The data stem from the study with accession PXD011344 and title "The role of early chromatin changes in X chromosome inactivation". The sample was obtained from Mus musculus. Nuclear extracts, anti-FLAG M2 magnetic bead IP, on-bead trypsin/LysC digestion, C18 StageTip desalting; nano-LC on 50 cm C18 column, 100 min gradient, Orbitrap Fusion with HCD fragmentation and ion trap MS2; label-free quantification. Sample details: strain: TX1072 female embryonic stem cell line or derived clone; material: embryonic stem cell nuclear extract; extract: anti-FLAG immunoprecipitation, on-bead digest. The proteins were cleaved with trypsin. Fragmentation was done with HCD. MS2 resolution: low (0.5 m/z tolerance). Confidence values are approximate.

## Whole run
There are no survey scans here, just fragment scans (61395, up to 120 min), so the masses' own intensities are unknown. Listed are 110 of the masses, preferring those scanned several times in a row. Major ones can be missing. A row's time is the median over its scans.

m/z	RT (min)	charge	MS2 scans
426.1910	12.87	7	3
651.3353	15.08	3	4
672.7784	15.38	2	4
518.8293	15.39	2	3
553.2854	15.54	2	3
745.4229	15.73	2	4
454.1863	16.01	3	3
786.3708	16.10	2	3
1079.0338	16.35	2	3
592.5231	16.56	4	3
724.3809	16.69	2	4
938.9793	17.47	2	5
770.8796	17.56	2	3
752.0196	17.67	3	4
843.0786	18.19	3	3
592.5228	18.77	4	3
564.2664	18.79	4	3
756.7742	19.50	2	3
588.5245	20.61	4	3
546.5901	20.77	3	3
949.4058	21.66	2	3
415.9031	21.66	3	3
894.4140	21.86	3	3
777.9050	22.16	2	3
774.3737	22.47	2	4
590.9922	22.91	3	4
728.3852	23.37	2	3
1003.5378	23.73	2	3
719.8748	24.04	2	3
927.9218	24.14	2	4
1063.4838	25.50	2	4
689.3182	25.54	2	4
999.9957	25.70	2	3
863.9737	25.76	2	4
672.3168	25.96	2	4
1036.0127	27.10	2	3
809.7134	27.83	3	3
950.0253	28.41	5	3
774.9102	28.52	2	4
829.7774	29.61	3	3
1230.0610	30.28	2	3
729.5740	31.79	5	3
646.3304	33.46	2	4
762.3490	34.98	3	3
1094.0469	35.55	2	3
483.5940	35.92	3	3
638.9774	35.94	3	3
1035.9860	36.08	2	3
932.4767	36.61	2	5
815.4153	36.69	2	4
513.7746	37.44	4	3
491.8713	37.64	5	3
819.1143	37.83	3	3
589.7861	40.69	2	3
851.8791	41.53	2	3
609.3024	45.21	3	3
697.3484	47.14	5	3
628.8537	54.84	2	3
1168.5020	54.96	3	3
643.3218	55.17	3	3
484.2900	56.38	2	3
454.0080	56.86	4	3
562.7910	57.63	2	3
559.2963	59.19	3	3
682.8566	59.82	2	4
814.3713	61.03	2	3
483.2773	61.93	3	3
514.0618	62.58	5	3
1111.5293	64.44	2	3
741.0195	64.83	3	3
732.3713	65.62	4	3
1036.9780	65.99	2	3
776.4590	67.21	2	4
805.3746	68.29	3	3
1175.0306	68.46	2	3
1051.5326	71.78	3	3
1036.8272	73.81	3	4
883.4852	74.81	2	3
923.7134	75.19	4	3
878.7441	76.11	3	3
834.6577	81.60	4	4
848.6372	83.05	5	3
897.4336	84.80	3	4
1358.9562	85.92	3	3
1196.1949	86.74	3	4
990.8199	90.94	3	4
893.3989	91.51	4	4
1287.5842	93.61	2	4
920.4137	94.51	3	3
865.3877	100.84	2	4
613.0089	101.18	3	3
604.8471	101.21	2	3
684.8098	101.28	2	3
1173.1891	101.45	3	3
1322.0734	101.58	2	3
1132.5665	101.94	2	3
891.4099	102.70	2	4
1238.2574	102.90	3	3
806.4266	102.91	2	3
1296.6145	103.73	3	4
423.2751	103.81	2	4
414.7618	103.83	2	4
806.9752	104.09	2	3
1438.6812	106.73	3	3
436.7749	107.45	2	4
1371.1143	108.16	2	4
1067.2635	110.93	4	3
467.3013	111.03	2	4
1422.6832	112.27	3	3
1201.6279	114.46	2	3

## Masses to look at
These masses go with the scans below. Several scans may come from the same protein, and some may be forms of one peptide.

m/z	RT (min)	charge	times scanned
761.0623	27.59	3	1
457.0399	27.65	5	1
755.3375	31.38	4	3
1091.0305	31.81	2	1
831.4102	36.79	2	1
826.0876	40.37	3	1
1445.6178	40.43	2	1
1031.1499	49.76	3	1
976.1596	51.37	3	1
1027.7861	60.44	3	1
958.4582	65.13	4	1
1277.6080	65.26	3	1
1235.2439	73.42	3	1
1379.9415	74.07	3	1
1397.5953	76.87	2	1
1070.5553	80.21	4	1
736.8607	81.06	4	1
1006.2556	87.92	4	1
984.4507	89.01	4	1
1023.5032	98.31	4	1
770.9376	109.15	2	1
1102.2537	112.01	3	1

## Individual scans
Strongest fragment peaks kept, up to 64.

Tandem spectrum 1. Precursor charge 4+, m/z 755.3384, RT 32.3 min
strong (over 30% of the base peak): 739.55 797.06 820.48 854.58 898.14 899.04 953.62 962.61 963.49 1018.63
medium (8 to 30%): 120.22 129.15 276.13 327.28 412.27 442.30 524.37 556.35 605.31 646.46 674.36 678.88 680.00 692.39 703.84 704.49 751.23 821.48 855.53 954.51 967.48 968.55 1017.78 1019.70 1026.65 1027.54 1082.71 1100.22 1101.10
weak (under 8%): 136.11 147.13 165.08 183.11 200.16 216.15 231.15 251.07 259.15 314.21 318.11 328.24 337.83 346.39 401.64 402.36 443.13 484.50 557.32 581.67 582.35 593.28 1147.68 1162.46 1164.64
Peak identities: 147.13: y1 +K | 412.27: y4 +PPA | 556.35: y6 +SG | 524.37: y10^2+ | 1162.46: y11 +D | 646.46: y12^2+ +E | 703.84: y13^2+ +D | 739.55: y14^2+ +A | 797.06: y15^2+ +D | 854.58: y16^2+ +D | 898.14: y17^2+ +S | 962.61: y18^2+ +E | 1026.65: y19^2+ +Q | 1100.22: y20^2+ +F | 327.28: b3 +KVV | 442.30: b4 +D | 605.31: b5 +Y | 692.39: b6 +S | 820.48: b7 +Q | 967.48: b8 +F | 484.50: b8^2+ | 129.15: y1-H2O | 953.62: y18-H2O^2+ | 674.36: b6-H2O | 751.23: p-H2O^4+ | 120.22: immonium F | 136.11: immonium Y | 821.48: b7 iso1 | 968.55: b8 iso1
Likeliest peptide: KVVDYSQFQESDDADEDYGRDSGPPAK, confident, 99%

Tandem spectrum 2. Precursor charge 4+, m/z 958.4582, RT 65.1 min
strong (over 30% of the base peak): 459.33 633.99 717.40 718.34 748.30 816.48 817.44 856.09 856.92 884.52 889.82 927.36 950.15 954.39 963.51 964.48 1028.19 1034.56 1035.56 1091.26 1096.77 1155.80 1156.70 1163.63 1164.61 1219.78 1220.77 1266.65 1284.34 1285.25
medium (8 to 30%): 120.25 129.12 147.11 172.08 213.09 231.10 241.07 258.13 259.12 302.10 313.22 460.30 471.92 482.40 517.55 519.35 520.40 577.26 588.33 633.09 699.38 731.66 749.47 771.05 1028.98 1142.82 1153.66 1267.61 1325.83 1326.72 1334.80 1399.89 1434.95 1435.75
Peak identities: 147.11: y1 +K | 459.33: y4 +PSK | 588.33: y5 +E | 717.40: y6 +E | 816.48: y7 +V | 963.51: y8 +F | 482.40: y8^2+ | 1034.56: y9 +A | 1163.63: y10 +E | 633.09: y11^2+ +T | 1028.19: y18^2+ | 1096.77: y19^2+ +H | 731.66: y19^3+ | 856.09: y22^3+ +PYL | 1142.82: y29^3+ | 172.08: b2 +NG | 259.12: b3 +S | 748.30: b6 +FWR | 471.92: b8^2+ +PP | 520.40: b9^2+ +P | 577.26: b10^2+ +L | 1266.65: b11 +N | 633.99: b11^2+ | 1091.26: b19^2+ | 1155.80: b20^2+ +E | 771.05: b20^3+ | 1219.78: b21^2+ +Q | 1284.34: b22^2+ +E | 1334.80: b23^2+ +T | 1434.95: b25^2+ +EA | 129.12: y1-H2O | 258.13: y2-NH3 | 699.38: y6-H2O | 241.07: b3-H2O | 1325.83: b23-H2O^2+ | 231.10: a3 | 120.25: immonium F | 460.30: y4 iso1 | 718.34: y6 iso1 | 749.47: b6 iso1 | 817.44: y7 iso1 | 964.48: y8 iso1 | 1035.56: y9 iso1 | 1267.61: b11 iso1
Likeliest peptide: NGSFWRPPPLNPYLHGMSEEQETEAFVEEPSKK, confident, 99%

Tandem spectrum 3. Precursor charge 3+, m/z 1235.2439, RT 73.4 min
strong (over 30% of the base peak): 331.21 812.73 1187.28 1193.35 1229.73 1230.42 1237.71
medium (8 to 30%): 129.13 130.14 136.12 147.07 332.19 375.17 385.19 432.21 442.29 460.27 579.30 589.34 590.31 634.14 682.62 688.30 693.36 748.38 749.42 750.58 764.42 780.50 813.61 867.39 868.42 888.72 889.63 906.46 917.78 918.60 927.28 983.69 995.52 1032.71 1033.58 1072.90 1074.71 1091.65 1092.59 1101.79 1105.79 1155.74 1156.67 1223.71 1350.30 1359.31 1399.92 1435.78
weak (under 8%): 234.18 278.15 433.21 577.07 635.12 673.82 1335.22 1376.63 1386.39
Against scan 2, this peptide measures about 127.09 Da lighter. The peaks in common include scan 2's b19^2+, b23^2+ and y1.
Peak identities: 147.07: y1 +K | 234.18: y2 +S | 331.21: y3 +P | 460.27: y4 +E | 589.34: y5 +E | 688.30: y6 +V | 906.46: y8 +AF | 1032.71: y18^2+ | 375.17: b6^2+ | 764.42: b13^2+ | 889.63: b15^2+ +LH | 917.78: b16^2+ +G | 983.69: b17^2+ +M | 1091.65: b19^2+ +SE | 1335.22: b23^2+ | 1399.92: b24^2+ +E | 129.13: y1-H2O | 442.29: y4-H2O | 1376.63: y12-NH3 | 673.82: b12-H2O^2+ | 136.12: immonium Y | 590.31: y5 iso1
Likeliest peptide: N[Deamidated]GSFWRPPPLNPYLHGMSEEQETEAFVEEPSK, fairly confident, 85%

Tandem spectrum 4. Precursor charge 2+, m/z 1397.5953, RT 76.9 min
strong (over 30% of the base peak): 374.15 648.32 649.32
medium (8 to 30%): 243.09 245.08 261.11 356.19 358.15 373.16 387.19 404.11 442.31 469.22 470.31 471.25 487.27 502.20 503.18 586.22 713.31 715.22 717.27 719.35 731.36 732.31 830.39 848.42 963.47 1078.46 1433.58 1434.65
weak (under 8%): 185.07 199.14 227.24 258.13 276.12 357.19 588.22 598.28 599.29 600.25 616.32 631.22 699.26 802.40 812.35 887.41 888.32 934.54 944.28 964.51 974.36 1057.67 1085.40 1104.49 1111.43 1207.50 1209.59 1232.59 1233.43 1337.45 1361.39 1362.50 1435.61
Peak identities: 276.12: y2 +EK | 404.11: y3 +Q | 648.32: y5 +PF | 719.35: y6 +A | 848.42: y7 +E | 963.47: y8 +D | 1078.46: y9 +D | 1207.50: y10 +E | 1433.58: y12 +PE | 717.27: y12^2+ | 261.11: b2 +EM | 374.15: b3 +L | 487.27: b4 +L | 616.32: b5 +E | 731.36: b6 +D | 830.39: b7 +V | 887.41: b8 +G | 974.36: b9 +S | 1232.59: b11 +EE | 258.13: y2-H2O | 387.19: y3-NH3 | 631.22: y5-NH3 | 243.09: b2-H2O | 356.19: b3-H2O | 469.22: b4-H2O | 598.28: b5-H2O | 713.31: b6-H2O | 812.35: b7-H2O | 1085.40: b10-H2O | 588.22: a5 | 802.40: a7 | 357.19: b3-H2O iso1 | 649.32: y5 iso1 | 732.31: b6 iso1 | 964.51: y8 iso1 | 1233.43: b11 iso1 | 1434.65: y12 iso1
Likeliest peptide: EMLLEDVGSEEEPEEDDEAPFQEK, confident, 99%

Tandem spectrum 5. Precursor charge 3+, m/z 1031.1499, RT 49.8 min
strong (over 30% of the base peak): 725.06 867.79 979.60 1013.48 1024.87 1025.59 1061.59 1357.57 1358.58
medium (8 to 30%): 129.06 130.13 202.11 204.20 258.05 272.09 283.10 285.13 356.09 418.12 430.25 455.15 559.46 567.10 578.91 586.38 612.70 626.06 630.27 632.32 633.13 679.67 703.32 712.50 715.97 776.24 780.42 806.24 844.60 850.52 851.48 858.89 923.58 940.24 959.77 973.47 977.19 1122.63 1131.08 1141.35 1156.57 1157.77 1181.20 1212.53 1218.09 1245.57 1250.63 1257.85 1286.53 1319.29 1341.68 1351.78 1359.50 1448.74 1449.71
Peak identities: 204.20: y2 +GK | 632.32: y7 | 703.32: y8 +A | 850.52: y9 +F | 979.60: y10 +E | 1250.63: y13 +GTL | 626.06: y13^2+ | 1351.78: y14 +T | 1448.74: y15 +P | 725.06: y15^2+ | 867.79: y18^2+ +PST | 578.91: y18^3+ | 202.11: b2 +SN | 923.58: b8 | 1286.53: b11 +EFS | 1357.57: b12 +A | 129.06: y1-H2O | 1319.29: y26-H2O^2+ | 272.09: b3-NH3 | 418.12: b4-H2O | 1024.87: p-H2O^3+ | 633.13: y7 iso1 | 851.48: y9 iso1 | 1358.58: b12 iso1 | 1449.71: y15 iso1
Likeliest peptide: SNSFSDEREFSAPSTPTGTLEFAGGDAKGK with an M+1 precursor, fairly confident, 90%

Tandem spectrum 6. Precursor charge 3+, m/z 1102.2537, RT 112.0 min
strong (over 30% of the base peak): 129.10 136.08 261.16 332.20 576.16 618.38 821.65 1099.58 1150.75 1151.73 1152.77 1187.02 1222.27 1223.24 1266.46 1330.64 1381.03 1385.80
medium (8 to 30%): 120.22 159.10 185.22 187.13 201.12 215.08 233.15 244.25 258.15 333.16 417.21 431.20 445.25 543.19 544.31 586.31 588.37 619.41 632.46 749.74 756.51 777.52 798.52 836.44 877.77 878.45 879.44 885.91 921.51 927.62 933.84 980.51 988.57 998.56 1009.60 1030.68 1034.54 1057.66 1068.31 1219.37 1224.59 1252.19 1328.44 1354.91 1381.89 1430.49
Peak identities: 244.25: y2 +PK | 618.38: y5 +PNY | 878.45: y15^2+ | 586.31: y15^3+ | 1187.02: y22^2+ | 1266.46: y24^2+ +SA | 1330.64: y25^2+ +E | 1381.03: y26^2+ +T | 921.51: y26^3+ | 261.16: b2 +FL | 332.20: b3 +A | 445.25: b4 +I | 544.31: b5 +V | 129.10: y1-H2O | 998.56: y8-H2O | 756.51: b7-H2O | 233.15: a2 | 417.21: a4 | 431.20: b8^2+ or y7^2+ | 120.22: immonium F | 136.08: immonium Y | 619.41: y5 iso1
Likeliest peptide: FLAIVTESAGGGSFLVIPLEQ[Deamidated]TGRIEPNYPK, tentative, 55%; FLAIVTESAGGGSFLVIPLEQTGRIEPN[Deamidated]YPK, doubtful, 10%
The peaks do not settle the modification site.

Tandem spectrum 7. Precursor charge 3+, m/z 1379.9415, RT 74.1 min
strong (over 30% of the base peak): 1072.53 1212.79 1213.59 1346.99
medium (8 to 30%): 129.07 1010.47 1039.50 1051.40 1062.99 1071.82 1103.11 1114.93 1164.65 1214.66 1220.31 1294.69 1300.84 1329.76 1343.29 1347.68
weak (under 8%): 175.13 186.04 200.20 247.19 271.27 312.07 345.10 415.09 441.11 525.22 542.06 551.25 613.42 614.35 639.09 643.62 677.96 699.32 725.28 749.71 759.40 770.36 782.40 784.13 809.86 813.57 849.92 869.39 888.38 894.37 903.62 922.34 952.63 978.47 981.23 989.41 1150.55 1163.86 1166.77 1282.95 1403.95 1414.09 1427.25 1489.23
Peak identities: 175.13: y1 +R | 1071.82: y18^2+ | 1212.79: y21^2+ +PPS | 200.20: b2 +AQ | 271.27: b3 +A | 441.11: b5 +GL | 613.42: b7 +TA | 1072.53: b11 | 1220.31: b25^2+ | 770.36: y6-H2O | 525.22: b6-NH3
Likeliest peptide: AQAGLTATDENEDDLGLPPSPGDSSYYQDQVDEFHEAR, fairly confident, 90%

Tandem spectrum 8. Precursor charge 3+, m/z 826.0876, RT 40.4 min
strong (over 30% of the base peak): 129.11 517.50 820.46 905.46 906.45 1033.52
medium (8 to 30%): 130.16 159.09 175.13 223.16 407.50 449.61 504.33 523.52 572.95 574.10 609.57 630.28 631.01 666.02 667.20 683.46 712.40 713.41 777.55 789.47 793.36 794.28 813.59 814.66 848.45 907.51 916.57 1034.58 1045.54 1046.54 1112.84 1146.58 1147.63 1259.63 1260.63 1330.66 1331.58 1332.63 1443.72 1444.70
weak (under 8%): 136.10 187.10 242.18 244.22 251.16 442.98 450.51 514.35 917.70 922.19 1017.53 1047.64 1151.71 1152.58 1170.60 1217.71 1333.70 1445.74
Peak identities: 175.13: y1 +R | 504.33: y4 +SLE | 848.45: y7 +TNE | 905.46: y8 +G | 1033.52: y9 +K | 517.50: y9^2+ | 1146.58: y10 +L | 1217.71: y11 +A | 609.57: y11^2+ | 712.40: b6 | 813.59: b7 +T | 407.50: b7^2+ | 916.57: b8 +C | 1045.54: b9 +E | 523.52: b9^2+ | 572.95: b10^2+ +V | 1259.63: b11 +D | 630.28: b11^2+ | 1330.66: b12 +A | 666.02: b12^2+ | 1443.72: b13 +L | 777.55: b14-H2O^2+ | 129.11: a1 | 1017.53: a9 | 820.46: p-H2O^3+ | 906.45: y8 iso1 | 917.70: b8 iso1 | 1034.58: y9 iso1 | 1046.54: b9 iso1 | 1147.63: y10 iso1 | 1260.63: b11 iso1 | 1331.58: b12 iso1 | 1444.70: b13 iso1
Likeliest peptide: RQVQSLTCEVDALKGTNESLER, confident, 99%

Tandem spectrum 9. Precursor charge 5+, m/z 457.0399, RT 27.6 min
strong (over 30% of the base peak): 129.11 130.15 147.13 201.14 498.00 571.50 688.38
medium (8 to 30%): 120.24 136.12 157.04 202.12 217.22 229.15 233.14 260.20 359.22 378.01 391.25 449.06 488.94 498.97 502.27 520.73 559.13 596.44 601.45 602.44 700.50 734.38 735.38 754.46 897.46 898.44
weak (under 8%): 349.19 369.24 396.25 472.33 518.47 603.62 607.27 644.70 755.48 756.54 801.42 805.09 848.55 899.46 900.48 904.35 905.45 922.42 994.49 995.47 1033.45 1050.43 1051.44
Peak identities: 147.13: y1 +K | 260.20: y2 +L | 359.22: y3 +V | 472.33: y4 +L | 754.46: y7 +PAN | 378.01: y7^2+ | 559.13: y14^3+ | 607.27: b5 | 700.50: b11^2+ | 848.55: b14^2+ +KPA | 905.45: b15^2+ +N | 129.11: y1-H2O | 120.24: immonium F | 136.12: immonium Y | 755.48: y7 iso1
Likeliest peptide: SDFKEYEKEQDKPANLVLK, confident, 99%

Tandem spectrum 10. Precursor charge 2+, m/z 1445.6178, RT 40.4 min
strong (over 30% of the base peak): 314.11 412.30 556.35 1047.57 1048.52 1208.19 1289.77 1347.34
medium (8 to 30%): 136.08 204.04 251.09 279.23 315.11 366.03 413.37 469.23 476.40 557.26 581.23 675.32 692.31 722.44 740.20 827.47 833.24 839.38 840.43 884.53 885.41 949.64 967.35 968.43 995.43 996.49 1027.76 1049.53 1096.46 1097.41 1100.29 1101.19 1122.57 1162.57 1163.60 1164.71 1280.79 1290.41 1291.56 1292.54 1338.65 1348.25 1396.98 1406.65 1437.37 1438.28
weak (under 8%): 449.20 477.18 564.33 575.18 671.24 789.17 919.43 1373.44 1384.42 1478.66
Against scan 1, this peptide measures about 128.10 Da lighter. Recurring here: scan 1's y4, y6 and y11. Shifted by that mass: that scan's b4 to 314.11 (b3 here), b6 to 564.33 (b5 here), b7 to 692.31 (b6 here), b8 to 839.38 (b7 here).
Peak identities: 412.30: y4 | 469.23: y5 +G | 556.35: y6 +S | 671.24: y7 +D | 827.47: y8 +R | 884.53: y9 +G | 1047.57: y10 +Y | 1162.57: y11 +D | 1291.56: y12 +E | 1406.65: y13 +D | 314.11: b3 +VVD | 564.33: b5 +YS | 692.31: b6 +Q | 839.38: b7 +F | 967.35: b8 +Q | 1096.46: b9 +E | 675.32: b6-NH3 | 449.20: a4 | 136.08: immonium Y | 413.37: y4 iso1 | 557.26: y6 iso1 | 885.41: y9 iso1 | 1048.52: y10 iso1
Likeliest peptide: VVDYSQFQESDDADEDYGRDSGPPAK, confident, 99%

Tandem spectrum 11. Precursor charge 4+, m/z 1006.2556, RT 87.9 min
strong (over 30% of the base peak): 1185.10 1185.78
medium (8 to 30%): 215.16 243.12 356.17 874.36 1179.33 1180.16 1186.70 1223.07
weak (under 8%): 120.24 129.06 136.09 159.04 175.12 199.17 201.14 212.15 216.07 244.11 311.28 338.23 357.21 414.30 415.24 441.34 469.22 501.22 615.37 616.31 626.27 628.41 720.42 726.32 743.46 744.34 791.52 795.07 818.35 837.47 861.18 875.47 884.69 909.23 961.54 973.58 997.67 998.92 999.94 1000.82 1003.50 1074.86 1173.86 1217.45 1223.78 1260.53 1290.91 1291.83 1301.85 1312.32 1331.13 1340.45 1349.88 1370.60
Peak identities: 175.12: y1 +R | 414.30: y4 +PAA | 501.22: y5 +S | 615.37: y6 +N | 743.46: y7 +Q | 874.36: y8 +M | 973.58: y9 +V | 1301.85: y24^2+ | 1185.10: y33^3+ | 243.12: b2 +EL | 356.17: b3 +L | 469.22: b4 +L | 1223.78: b23^2+ | 726.32: y7-NH3 | 338.23: b3-H2O | 215.16: a2 | 1179.33: y33-H2O^3+ or y33-NH3^3+ | 120.24: immonium F | 357.21: b3 iso1 | 616.31: y6 iso1 | 744.34: y7 iso1 | 875.47: y8 iso1
Likeliest peptide: ELLLPNWQGSGSHGLTIAQRDDGVFVQEVMQNSPAAR with an M+1 precursor, leaning, 75%; ELLLPNWQGSGSHGLTIAQRDDGVFVQ[Deamidated]EVMQNSPAAR, doubtful, 5%
Either deamidation, or the instrument picked a heavier isotope.

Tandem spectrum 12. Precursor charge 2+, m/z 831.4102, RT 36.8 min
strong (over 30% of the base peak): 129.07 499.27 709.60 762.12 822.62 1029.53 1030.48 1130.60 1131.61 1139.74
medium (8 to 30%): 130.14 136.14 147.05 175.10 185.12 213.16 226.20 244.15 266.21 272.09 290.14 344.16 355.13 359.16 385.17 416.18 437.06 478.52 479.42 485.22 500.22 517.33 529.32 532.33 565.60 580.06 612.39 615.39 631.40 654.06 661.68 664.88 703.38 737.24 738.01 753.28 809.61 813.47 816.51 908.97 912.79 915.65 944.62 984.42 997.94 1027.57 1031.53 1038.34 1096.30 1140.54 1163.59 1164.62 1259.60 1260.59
Peak identities: 147.05: y1 +K | 631.40: y5 | 1029.53: y8 +PWD | 1130.60: y9 +T | 1259.60: y10 +E | 290.14: b3 +TST | 129.07: y1-H2O | 244.15: y2-H2O | 359.16: y3-NH3 | 272.09: b3-H2O | 385.17: b4-H2O | 615.39: b6-H2O | 532.33: y4 or b5 | 822.62: p-H2O^2+ | 1030.48: y8 iso1 | 1131.61: y9 iso1 | 1260.59: y10 iso1
Likeliest peptide: TSTLETPWDVRNDK, confident, 99%

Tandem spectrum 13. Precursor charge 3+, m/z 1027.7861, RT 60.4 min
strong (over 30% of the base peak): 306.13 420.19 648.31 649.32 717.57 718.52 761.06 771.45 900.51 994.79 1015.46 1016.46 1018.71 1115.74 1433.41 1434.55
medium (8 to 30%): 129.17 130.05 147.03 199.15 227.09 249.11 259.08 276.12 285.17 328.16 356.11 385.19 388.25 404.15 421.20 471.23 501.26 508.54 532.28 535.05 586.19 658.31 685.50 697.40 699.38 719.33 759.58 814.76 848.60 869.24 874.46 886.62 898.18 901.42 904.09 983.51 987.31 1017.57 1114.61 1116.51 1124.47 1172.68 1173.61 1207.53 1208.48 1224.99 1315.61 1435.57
Peak identities: 147.03: y1 +K | 276.12: y2 +E | 404.15: y3 +Q | 648.31: y5 +PF | 719.33: y6 +A | 1207.53: y10 | 1433.41: y12 +PE | 717.57: y12^2+ | 285.17: b2 +QR | 658.31: b5 +EML | 771.45: b6 +L | 900.51: b7 +E | 1015.46: b8 +D | 508.54: b8^2+ | 1114.61: b9 +V | 586.19: b10^2+ +G | 1115.74: b19^2+ | 129.17: y1-H2O | 259.08: y2-NH3 | 649.32: y5 iso1 | 1016.46: b8 iso1 | 1434.55: y12 iso1
Likeliest peptide: QREMLLEDVGSEEEPEEDDEAPFQEK with an M+3 precursor, confident, 99%

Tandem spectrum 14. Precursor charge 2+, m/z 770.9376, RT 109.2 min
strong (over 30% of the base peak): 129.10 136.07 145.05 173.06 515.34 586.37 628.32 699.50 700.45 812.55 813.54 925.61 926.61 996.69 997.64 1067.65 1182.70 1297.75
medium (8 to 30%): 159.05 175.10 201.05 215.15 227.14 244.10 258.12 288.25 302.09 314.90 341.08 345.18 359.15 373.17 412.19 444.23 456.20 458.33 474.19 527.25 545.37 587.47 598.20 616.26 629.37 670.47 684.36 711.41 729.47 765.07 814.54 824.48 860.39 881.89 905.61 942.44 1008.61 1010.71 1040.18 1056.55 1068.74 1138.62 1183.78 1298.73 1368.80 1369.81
Peak identities: 175.10: y1 +R | 288.25: y2 +L | 345.18: y3 +G | 458.33: y4 +L | 515.34: y5 +G | 586.37: y6 +A | 699.50: y7 +L | 812.55: y8 +L | 925.61: y9 +L | 996.69: y10 +A | 1067.65: y11 +A | 1182.70: y12 +D | 1297.75: y13 +D | 1368.80: y14 +A | 173.06: b2 +TA | 244.10: b3 +A | 359.15: b4 +D | 474.19: b5 +D | 616.26: b7 +AA | 729.47: b8 +L | 227.14: b3-NH3 | 341.08: b4-H2O | 456.20: b5-H2O | 527.25: b6-H2O | 598.20: b7-H2O | 824.48: b9-H2O | 1008.61: b11-H2O | 145.05: a2 | 711.41: b8-H2O or y15-H2O^2+ | 587.47: y6 iso1 | 700.45: y7 iso1 | 813.54: y8 iso1 | 926.61: y9 iso1 | 997.64: y10 iso1 | 1068.74: y11 iso1 | 1183.78: y12 iso1 | 1298.73: y13 iso1 | 1369.81: y14 iso1
Likeliest peptide: TAADDAALLLAGLGLR, confident, 99%

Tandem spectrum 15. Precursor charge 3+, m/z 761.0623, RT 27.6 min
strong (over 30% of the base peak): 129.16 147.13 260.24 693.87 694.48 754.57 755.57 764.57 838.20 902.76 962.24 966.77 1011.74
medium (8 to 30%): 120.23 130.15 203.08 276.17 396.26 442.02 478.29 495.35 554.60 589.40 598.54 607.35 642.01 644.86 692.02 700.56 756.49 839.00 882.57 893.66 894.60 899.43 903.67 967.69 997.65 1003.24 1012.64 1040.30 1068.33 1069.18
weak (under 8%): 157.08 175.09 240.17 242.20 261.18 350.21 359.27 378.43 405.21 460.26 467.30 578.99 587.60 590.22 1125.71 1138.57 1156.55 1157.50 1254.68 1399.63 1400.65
The same neutral mass as scan 9, in a different charge state and at about the same time. Shared peaks include scan 9's b5, b11^2+, y1, y2, y3 and y7.
Peak identities: 147.13: y1 +K | 260.24: y2 +L | 359.27: y3 +V | 754.57: y7 | 882.57: y8 +K | 442.02: y8^2+ | 997.65: y9 +D | 1125.71: y10 +Q | 1254.68: y11 +E | 838.20: y14^2+ +YEK | 902.76: y15^2+ +E | 966.77: y16^2+ +K | 644.86: y16^3+ | 1040.30: y17^2+ +F | 693.87: y17^3+ | 203.08: b2 +SD | 350.21: b3 +F | 478.29: b4 +K | 607.35: b5 +E | 899.43: b7 +YE | 1156.55: b9 +KE | 578.99: b9^2+ | 1399.63: b11 +QD | 700.56: b11^2+ | 467.30: b11^3+ | 764.57: b12^2+ +K | 962.24: b16^2+ | 642.01: b16^3+ | 1011.74: b17^2+ +V | 1068.33: b18^2+ +L | 129.16: y1-H2O | 242.20: y2-H2O | 554.60: y10-H2O^2+ | 893.66: y15-H2O^2+ | 460.26: b4-H2O | 1138.57: b9-H2O | 175.09: a2 | 692.02: y12^2+ or b11-NH3^2+ | 120.23: immonium F | 1400.65: b11 iso1
Likeliest peptide: SDFKEYEKEQDKPANLVLK, confident, 99%

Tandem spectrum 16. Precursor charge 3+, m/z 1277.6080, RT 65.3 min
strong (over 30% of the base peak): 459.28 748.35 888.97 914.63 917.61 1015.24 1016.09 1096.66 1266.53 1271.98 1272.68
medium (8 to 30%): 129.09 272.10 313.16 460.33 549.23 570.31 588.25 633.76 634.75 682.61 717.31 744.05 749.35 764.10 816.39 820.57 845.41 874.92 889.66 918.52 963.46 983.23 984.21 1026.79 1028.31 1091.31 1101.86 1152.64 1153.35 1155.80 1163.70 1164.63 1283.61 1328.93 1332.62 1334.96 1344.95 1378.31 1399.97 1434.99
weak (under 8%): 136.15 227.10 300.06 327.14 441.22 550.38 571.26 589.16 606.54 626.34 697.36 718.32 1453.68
Same neutral mass as scan 2, in a different charge state and at about the same time. Shared peaks include that scan's b25^2+, y4, y5, y6, y7, y8, y10 and y19^2+.
Peak identities: 459.28: y4 | 588.25: y5 +E | 717.31: y6 +E | 816.39: y7 +V | 963.46: y8 +F | 1163.70: y10 +EA | 697.36: y12^2+ +ET | 1096.66: y19^2+ | 1153.35: y20^2+ +L | 748.35: b6 | 845.41: b7 +P | 1152.64: b10 +PPL | 1266.53: b11 +N | 633.76: b11^2+ | 682.61: b12^2+ +P | 764.10: b13^2+ +Y | 820.57: b14^2+ +L | 888.97: b15^2+ +H | 917.61: b16^2+ +G | 983.23: b17^2+ +M | 1026.79: b18^2+ +S | 1091.31: b19^2+ +E | 1155.80: b20^2+ +E | 1334.96: b23^2+ +QET | 1434.99: b25^2+ +EA | 129.09: y1-H2O | 441.22: y4-H2O | 570.31: y5-H2O | 136.15: immonium Y | 460.33: y4 iso1 | 589.16: y5 iso1 | 718.32: y6 iso1 | 749.35: b6 iso1
Likeliest peptide: NGSFWRPPPLNPYLHGMSEEQETEAFVEEPSKK, confident, 99%

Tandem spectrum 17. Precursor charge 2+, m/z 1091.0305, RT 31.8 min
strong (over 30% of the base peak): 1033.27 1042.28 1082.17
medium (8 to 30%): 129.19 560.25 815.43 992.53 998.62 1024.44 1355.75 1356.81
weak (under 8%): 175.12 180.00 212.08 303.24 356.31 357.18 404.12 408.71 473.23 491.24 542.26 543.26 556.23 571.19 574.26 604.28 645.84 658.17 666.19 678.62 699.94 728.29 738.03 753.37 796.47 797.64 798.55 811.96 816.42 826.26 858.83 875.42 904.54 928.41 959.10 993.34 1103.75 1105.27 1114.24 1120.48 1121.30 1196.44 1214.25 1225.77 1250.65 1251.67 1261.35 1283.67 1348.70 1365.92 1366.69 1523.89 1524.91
Peak identities: 175.12: y1 +R | 303.24: y2 +Q | 604.28: y5 +SIT | 815.43: y7 +PN | 928.41: y8 +L | 1355.75: y12 | 1523.89: y14 +PA | 491.24: b5 | 658.17: b6 +S[Phospho] | 826.26: b8 +PA | 1024.44: b10 +PT | 1366.69: b13 +QTL | 473.23: b5-H2O | 560.25: b6-H3PO4 | 728.29: b8-H3PO4 | 1348.70: b13-H2O | 1042.28: p-H3PO4^2+ | 1082.17: p-H2O^2+ | 816.42: y7 iso1 | 1356.81: y12 iso1 | 1524.91: y14 iso1
Likeliest peptide: KSTSSS[Phospho]PAPTQTLPNSITQR, leaning, 70%; KS[Phospho]TSSSPAPTQTLPNSITQR, doubtful, 10%; KSTS[Phospho]SSPAPTQTLPNSITQR, doubtful, 5%; KSTSS[Phospho]SPAPTQTLPNSITQR, doubtful, 5%
The peaks do not settle the modification site.

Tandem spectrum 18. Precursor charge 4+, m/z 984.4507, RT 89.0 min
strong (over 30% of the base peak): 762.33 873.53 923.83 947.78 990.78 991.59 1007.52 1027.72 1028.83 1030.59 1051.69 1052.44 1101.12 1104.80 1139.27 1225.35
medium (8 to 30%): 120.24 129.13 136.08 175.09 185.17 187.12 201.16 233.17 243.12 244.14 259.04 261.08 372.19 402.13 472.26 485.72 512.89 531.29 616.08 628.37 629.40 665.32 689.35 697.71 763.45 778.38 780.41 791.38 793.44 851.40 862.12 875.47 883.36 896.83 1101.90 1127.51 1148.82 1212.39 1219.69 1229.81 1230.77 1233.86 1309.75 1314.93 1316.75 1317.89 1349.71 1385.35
Peak identities: 175.09: y1 +R | 512.89: y8^2+ | 1385.35: y23^2+ | 923.83: y23^3+ | 947.78: y24^3+ +A | 990.78: y25^3+ +E | 1101.12: y28^3+ +FAL | 1139.27: y29^3+ +N | 1225.35: y31^3+ +EE | 261.08: b2 +EM | 780.41: b6 | 851.40: b7 +A | 1148.82: b20^2+ | 1212.39: b21^2+ +Q | 243.12: b2-H2O | 372.19: b3-H2O | 762.33: b6-H2O | 233.17: a2 | 1349.71: y22^2+ or b12 | 120.24: immonium F | 136.08: immonium Y
Likeliest peptide: EMEENFALEAANYQDTIGRLQDEIQNM[Oxidation]KEEMAR with an M+2 precursor, leaning, 80%; EMEENFALEAANYQDTIGRLQDEIQNMKEEM[Oxidation]AR with an M+2 precursor, doubtful, 10%
The peaks do not settle the modification site.

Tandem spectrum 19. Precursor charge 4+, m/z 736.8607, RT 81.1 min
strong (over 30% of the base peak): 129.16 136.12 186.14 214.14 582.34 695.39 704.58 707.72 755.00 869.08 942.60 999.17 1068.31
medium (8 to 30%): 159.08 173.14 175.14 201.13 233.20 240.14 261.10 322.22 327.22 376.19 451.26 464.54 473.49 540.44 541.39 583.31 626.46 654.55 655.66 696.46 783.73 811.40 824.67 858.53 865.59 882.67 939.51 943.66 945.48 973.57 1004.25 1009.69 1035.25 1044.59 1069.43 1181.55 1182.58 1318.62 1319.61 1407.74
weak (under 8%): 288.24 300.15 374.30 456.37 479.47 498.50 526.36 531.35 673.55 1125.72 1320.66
Peak identities: 175.14: y1 +R | 322.22: y2 +F | 451.26: y3 +E | 582.34: y4 +M | 695.39: y5 +L | 858.53: y6 +Y | 945.48: y7 +S | 473.49: y7^2+ | 1318.62: y10 +PYL | 882.67: y14^2+ | 173.14: b2 +GD | 939.51: b8 | 1181.55: b10 +EI | 1125.72: b19^2+ | 1035.25: b18-H2O^2+ | 136.12: immonium Y | 583.31: y4 iso1 | 696.46: y5 iso1 | 1182.58: b10 iso1 | 1319.61: y10 iso1
Likeliest peptide: GDGNIRYYEISTEKPYLSYLMEFR, confident, 99%

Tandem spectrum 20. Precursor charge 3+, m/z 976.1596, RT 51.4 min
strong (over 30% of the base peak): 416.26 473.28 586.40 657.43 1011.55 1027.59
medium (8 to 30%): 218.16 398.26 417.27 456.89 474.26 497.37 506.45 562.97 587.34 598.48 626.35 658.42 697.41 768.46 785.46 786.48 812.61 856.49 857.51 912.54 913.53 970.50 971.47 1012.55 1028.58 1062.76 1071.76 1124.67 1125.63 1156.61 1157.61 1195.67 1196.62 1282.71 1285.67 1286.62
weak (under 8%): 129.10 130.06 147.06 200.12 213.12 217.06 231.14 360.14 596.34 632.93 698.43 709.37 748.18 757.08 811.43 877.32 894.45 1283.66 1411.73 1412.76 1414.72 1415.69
Peak identities: 147.06: y1 +K | 218.16: y2 +A | 473.28: y5 +GPT | 586.40: y6 +L | 657.43: y7 +A | 785.46: y8 +Q | 856.49: y9 +A | 970.50: y10 +N | 1027.59: y11 +G | 1156.61: y12 +E | 1285.67: y13 +E | 1414.72: y14 +E | 626.35: b6 | 697.41: b7 +A | 811.43: b8 +N | 912.54: b9 +T | 456.89: b9^2+ | 1011.55: b10 +V | 506.45: b10^2+ | 1124.67: b11 +L | 562.97: b11^2+ | 1195.67: b12 +A | 598.48: b12^2+ | 1282.71: b13 +S | 1411.73: b14 +E | 757.08: b15^2+ +T | 1071.76: b21^2+ | 129.10: y1-H2O | 200.12: y2-H2O | 768.46: y8-NH3 | 894.45: b9-H2O | 812.61: b16-H2O^2+ | 1062.76: b21-H2O^2+ | 398.26: b4-H2O or y4-H2O | 416.26: y4 or b4 | 474.26: y5 iso1 | 587.34: y6 iso1 | 658.42: y7 iso1 | 698.43: b7 iso1 | 786.48: y8 iso1 | 857.51: y9 iso1 | 913.53: b9 iso1 | 971.47: y10 iso1 | 1012.55: b10 iso1 | 1028.58: y11 iso1 | 1125.63: b11 iso1 | 1157.61: y12 iso1 | 1196.62: b12 iso1 | 1283.66: b13 iso1 | 1286.62: y13 iso1 | 1412.76: b14 iso1 | 1415.69: y14 iso1
Likeliest peptide: KSAEPLANTVLASETEEEGNAQALGPTAK, confident, 99%

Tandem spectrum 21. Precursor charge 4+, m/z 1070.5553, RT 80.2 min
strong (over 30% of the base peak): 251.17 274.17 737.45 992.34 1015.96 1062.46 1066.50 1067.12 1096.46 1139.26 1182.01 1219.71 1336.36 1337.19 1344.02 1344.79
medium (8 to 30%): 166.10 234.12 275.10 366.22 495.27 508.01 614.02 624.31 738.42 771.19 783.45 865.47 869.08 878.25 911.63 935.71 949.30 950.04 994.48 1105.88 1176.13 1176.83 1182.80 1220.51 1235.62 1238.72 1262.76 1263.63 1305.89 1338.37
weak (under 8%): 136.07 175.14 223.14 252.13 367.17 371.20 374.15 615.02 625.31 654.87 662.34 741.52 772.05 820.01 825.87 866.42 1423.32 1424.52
Peak identities: 175.14: y1 +R | 274.17: y2 +V | 508.01: y9^2+ | 614.02: y11^2+ +PD | 771.19: y14^2+ +VSK | 878.25: y16^2+ +VD | 935.71: y17^2+ +D | 992.34: y18^2+ +I | 1105.88: y20^2+ +VQ | 825.87: y22^3+ +QH | 911.63: y24^3+ +QE | 1423.32: y25^2+ +I | 949.30: y25^3+ | 1015.96: y27^3+ +AQ | 1139.26: y30^3+ +ELQ | 1182.01: y31^3+ +Q | 1219.71: y32^3+ +I | 1344.02: y35^3+ +DEE | 251.17: b2 +LH | 366.22: b3 +D | 495.27: b4 +E | 624.31: b5 +E | 865.47: b7 +IQ | 994.48: b8 +E | 1235.62: b10 +LQ | 1336.36: b35^3+ | 371.20: y3-H2O | 234.12: b2-NH3 | 223.14: a2 | 737.45: b6 or y20^3+ | 783.45: y7-NH3 or y21^3+ | 869.08: y23^3+ or y16-H2O^2+ | 367.17: b3 iso1 | 625.31: b5 iso1 | 866.42: b7 iso1
Likeliest peptide: LHDEEIQELQAQIQEQHVQIDVDVSKPDLTAALRDVR, confident, 99%

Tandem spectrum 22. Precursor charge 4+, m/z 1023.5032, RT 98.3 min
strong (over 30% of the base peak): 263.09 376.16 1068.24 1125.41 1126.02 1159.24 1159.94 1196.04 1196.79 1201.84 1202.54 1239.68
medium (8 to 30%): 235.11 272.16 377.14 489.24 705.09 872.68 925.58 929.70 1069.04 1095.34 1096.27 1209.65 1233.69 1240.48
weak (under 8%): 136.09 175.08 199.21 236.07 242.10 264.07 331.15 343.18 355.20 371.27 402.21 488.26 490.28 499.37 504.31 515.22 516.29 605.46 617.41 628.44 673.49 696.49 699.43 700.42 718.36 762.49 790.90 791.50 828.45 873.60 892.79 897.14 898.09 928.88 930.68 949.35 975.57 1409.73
Peak identities: 175.08: y1 +R | 272.16: y2 +P | 371.27: y3 +V | 499.37: y4 +K | 628.44: y5 +E | 699.43: y6 +A | 828.45: y7 +E | 975.57: y8 +F | 488.26: y8^2+ | 1209.65: y10 +SF | 605.46: y10^2+ | 705.09: y12^2+ +QA | 790.90: y14^2+ +GD | 928.88: y16^2+ +LY | 1095.34: y19^2+ +FGQ | 1068.24: y30^3+ | 1125.41: y32^3+ +GD | 1159.24: y33^3+ +T | 1201.84: y34^3+ +Q | 1239.68: y35^3+ +I | 263.09: b2 +DF | 376.16: b3 +I | 489.24: b4 +I | 617.41: b5 +Q | 718.36: b6 +T | 235.11: a2 | 872.68: y15^2+ or y24-NH3^3+ | 1233.69: y35-NH3^3+ or y35-H2O^3+ | 136.09: immonium Y | 377.14: b3 iso1 | 490.28: b4 iso1
Likeliest peptide: DFIIQTGDPTGTGRGGESIFGQLYGDQASFFEAEKVPR, confident, 99%

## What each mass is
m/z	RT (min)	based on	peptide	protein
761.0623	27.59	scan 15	SDFKEYEKEQDKPANLVLK	Ppil4
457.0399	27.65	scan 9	SDFKEYEKEQDKPANLVLK	Ppil4
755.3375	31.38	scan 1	KVVDYSQFQESDDADEDYGRDSGPPAK	Nucks1
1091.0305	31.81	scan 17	KSTSSS[Phospho]PAPTQTLPNSITQR (site uncertain)	Tcof1
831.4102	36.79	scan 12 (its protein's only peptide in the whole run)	TSTLETPWDVRNDK	Srfbp1 (rests on one peptide)
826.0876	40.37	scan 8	RQVQSLTCEVDALKGTNESLER	Vim
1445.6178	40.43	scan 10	VVDYSQFQESDDADEDYGRDSGPPAK	Nucks1
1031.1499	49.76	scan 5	SNSFSDEREFSAPSTPTGTLEFAGGDAKGK with an M+1 precursor	Ahnak
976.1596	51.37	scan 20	KSAEPLANTVLASETEEEGNAQALGPTAK	Tcof1
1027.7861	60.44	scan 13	QREMLLEDVGSEEEPEEDDEAPFQEK with an M+3 precursor	Nucks1
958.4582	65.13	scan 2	NGSFWRPPPLNPYLHGMSEEQETEAFVEEPSKK	U2surp
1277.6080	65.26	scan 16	NGSFWRPPPLNPYLHGMSEEQETEAFVEEPSKK	U2surp
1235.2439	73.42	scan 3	N[Deamidated]GSFWRPPPLNPYLHGMSEEQETEAFVEEPSK	U2surp
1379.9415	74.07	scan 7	AQAGLTATDENEDDLGLPPSPGDSSYYQDQVDEFHEAR	Utp3
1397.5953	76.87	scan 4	EMLLEDVGSEEEPEEDDEAPFQEK	Nucks1
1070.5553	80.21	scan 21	LHDEEIQELQAQIQEQHVQIDVDVSKPDLTAALRDVR	Vim
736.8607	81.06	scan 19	GDGNIRYYEISTEKPYLSYLMEFR	Coro2b
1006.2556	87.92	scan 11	ELLLPNWQGSGSHGLTIAQRDDGVFVQEVMQNSPAAR with an M+1 precursor (uncertain)	Ahnak
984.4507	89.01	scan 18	EMEENFALEAANYQDTIGRLQDEIQNM[Oxidation]KEEMAR with an M+2 precursor (site uncertain)	Vim
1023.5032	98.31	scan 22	DFIIQTGDPTGTGRGGESIFGQLYGDQASFFEAEKVPR	Ppil4
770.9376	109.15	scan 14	TAADDAALLLAGLGLR	Wtip
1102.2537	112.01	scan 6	FLAIVTESAGGGSFLVIPLEQ[Deamidated]TGRIEPNYPK (uncertain)	Coro2b, if the peptide is right

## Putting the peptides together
- Scans 1, 4, 10 and 13: 4 peptides of Nuclear ubiquitous casein and cyclin-dependent kinase substrate 1 (Nucks1, Q80XU3). These scans cover residues 9-35 and 103-128 of its 234 residues.
- Scans 2, 3 and 16: 2 peptides of U2 snRNP-associated SURP motif-containing protein (U2surp, Q6NV83). These scans cover residues 499-531 of its 1029 residues.
- Scans 5 and 11: 2 peptides of AHNAK nucleoprotein (Ahnak, E9Q616). These scans cover residues 10-46 and 5553-5582 of its 5656 residues.
- Scans 8, 18 and 21: 3 peptides of Vimentin (Vim, P20152). These scans cover residues 237-273, 321-342 and 346-378 of its 466 residues.
- Scans 9, 15 and 22: 2 peptides of Peptidyl-prolyl cis-trans isomerase-like 4 (Ppil4, Q9CXG3). These scans cover residues 48-85 and 334-352 of its 492 residues.
- Scans 17 and 20: 2 peptides of Treacle protein (Tcof1, O08784). These scans cover residues 157-185 and 1123-1142 of its 1320 residues.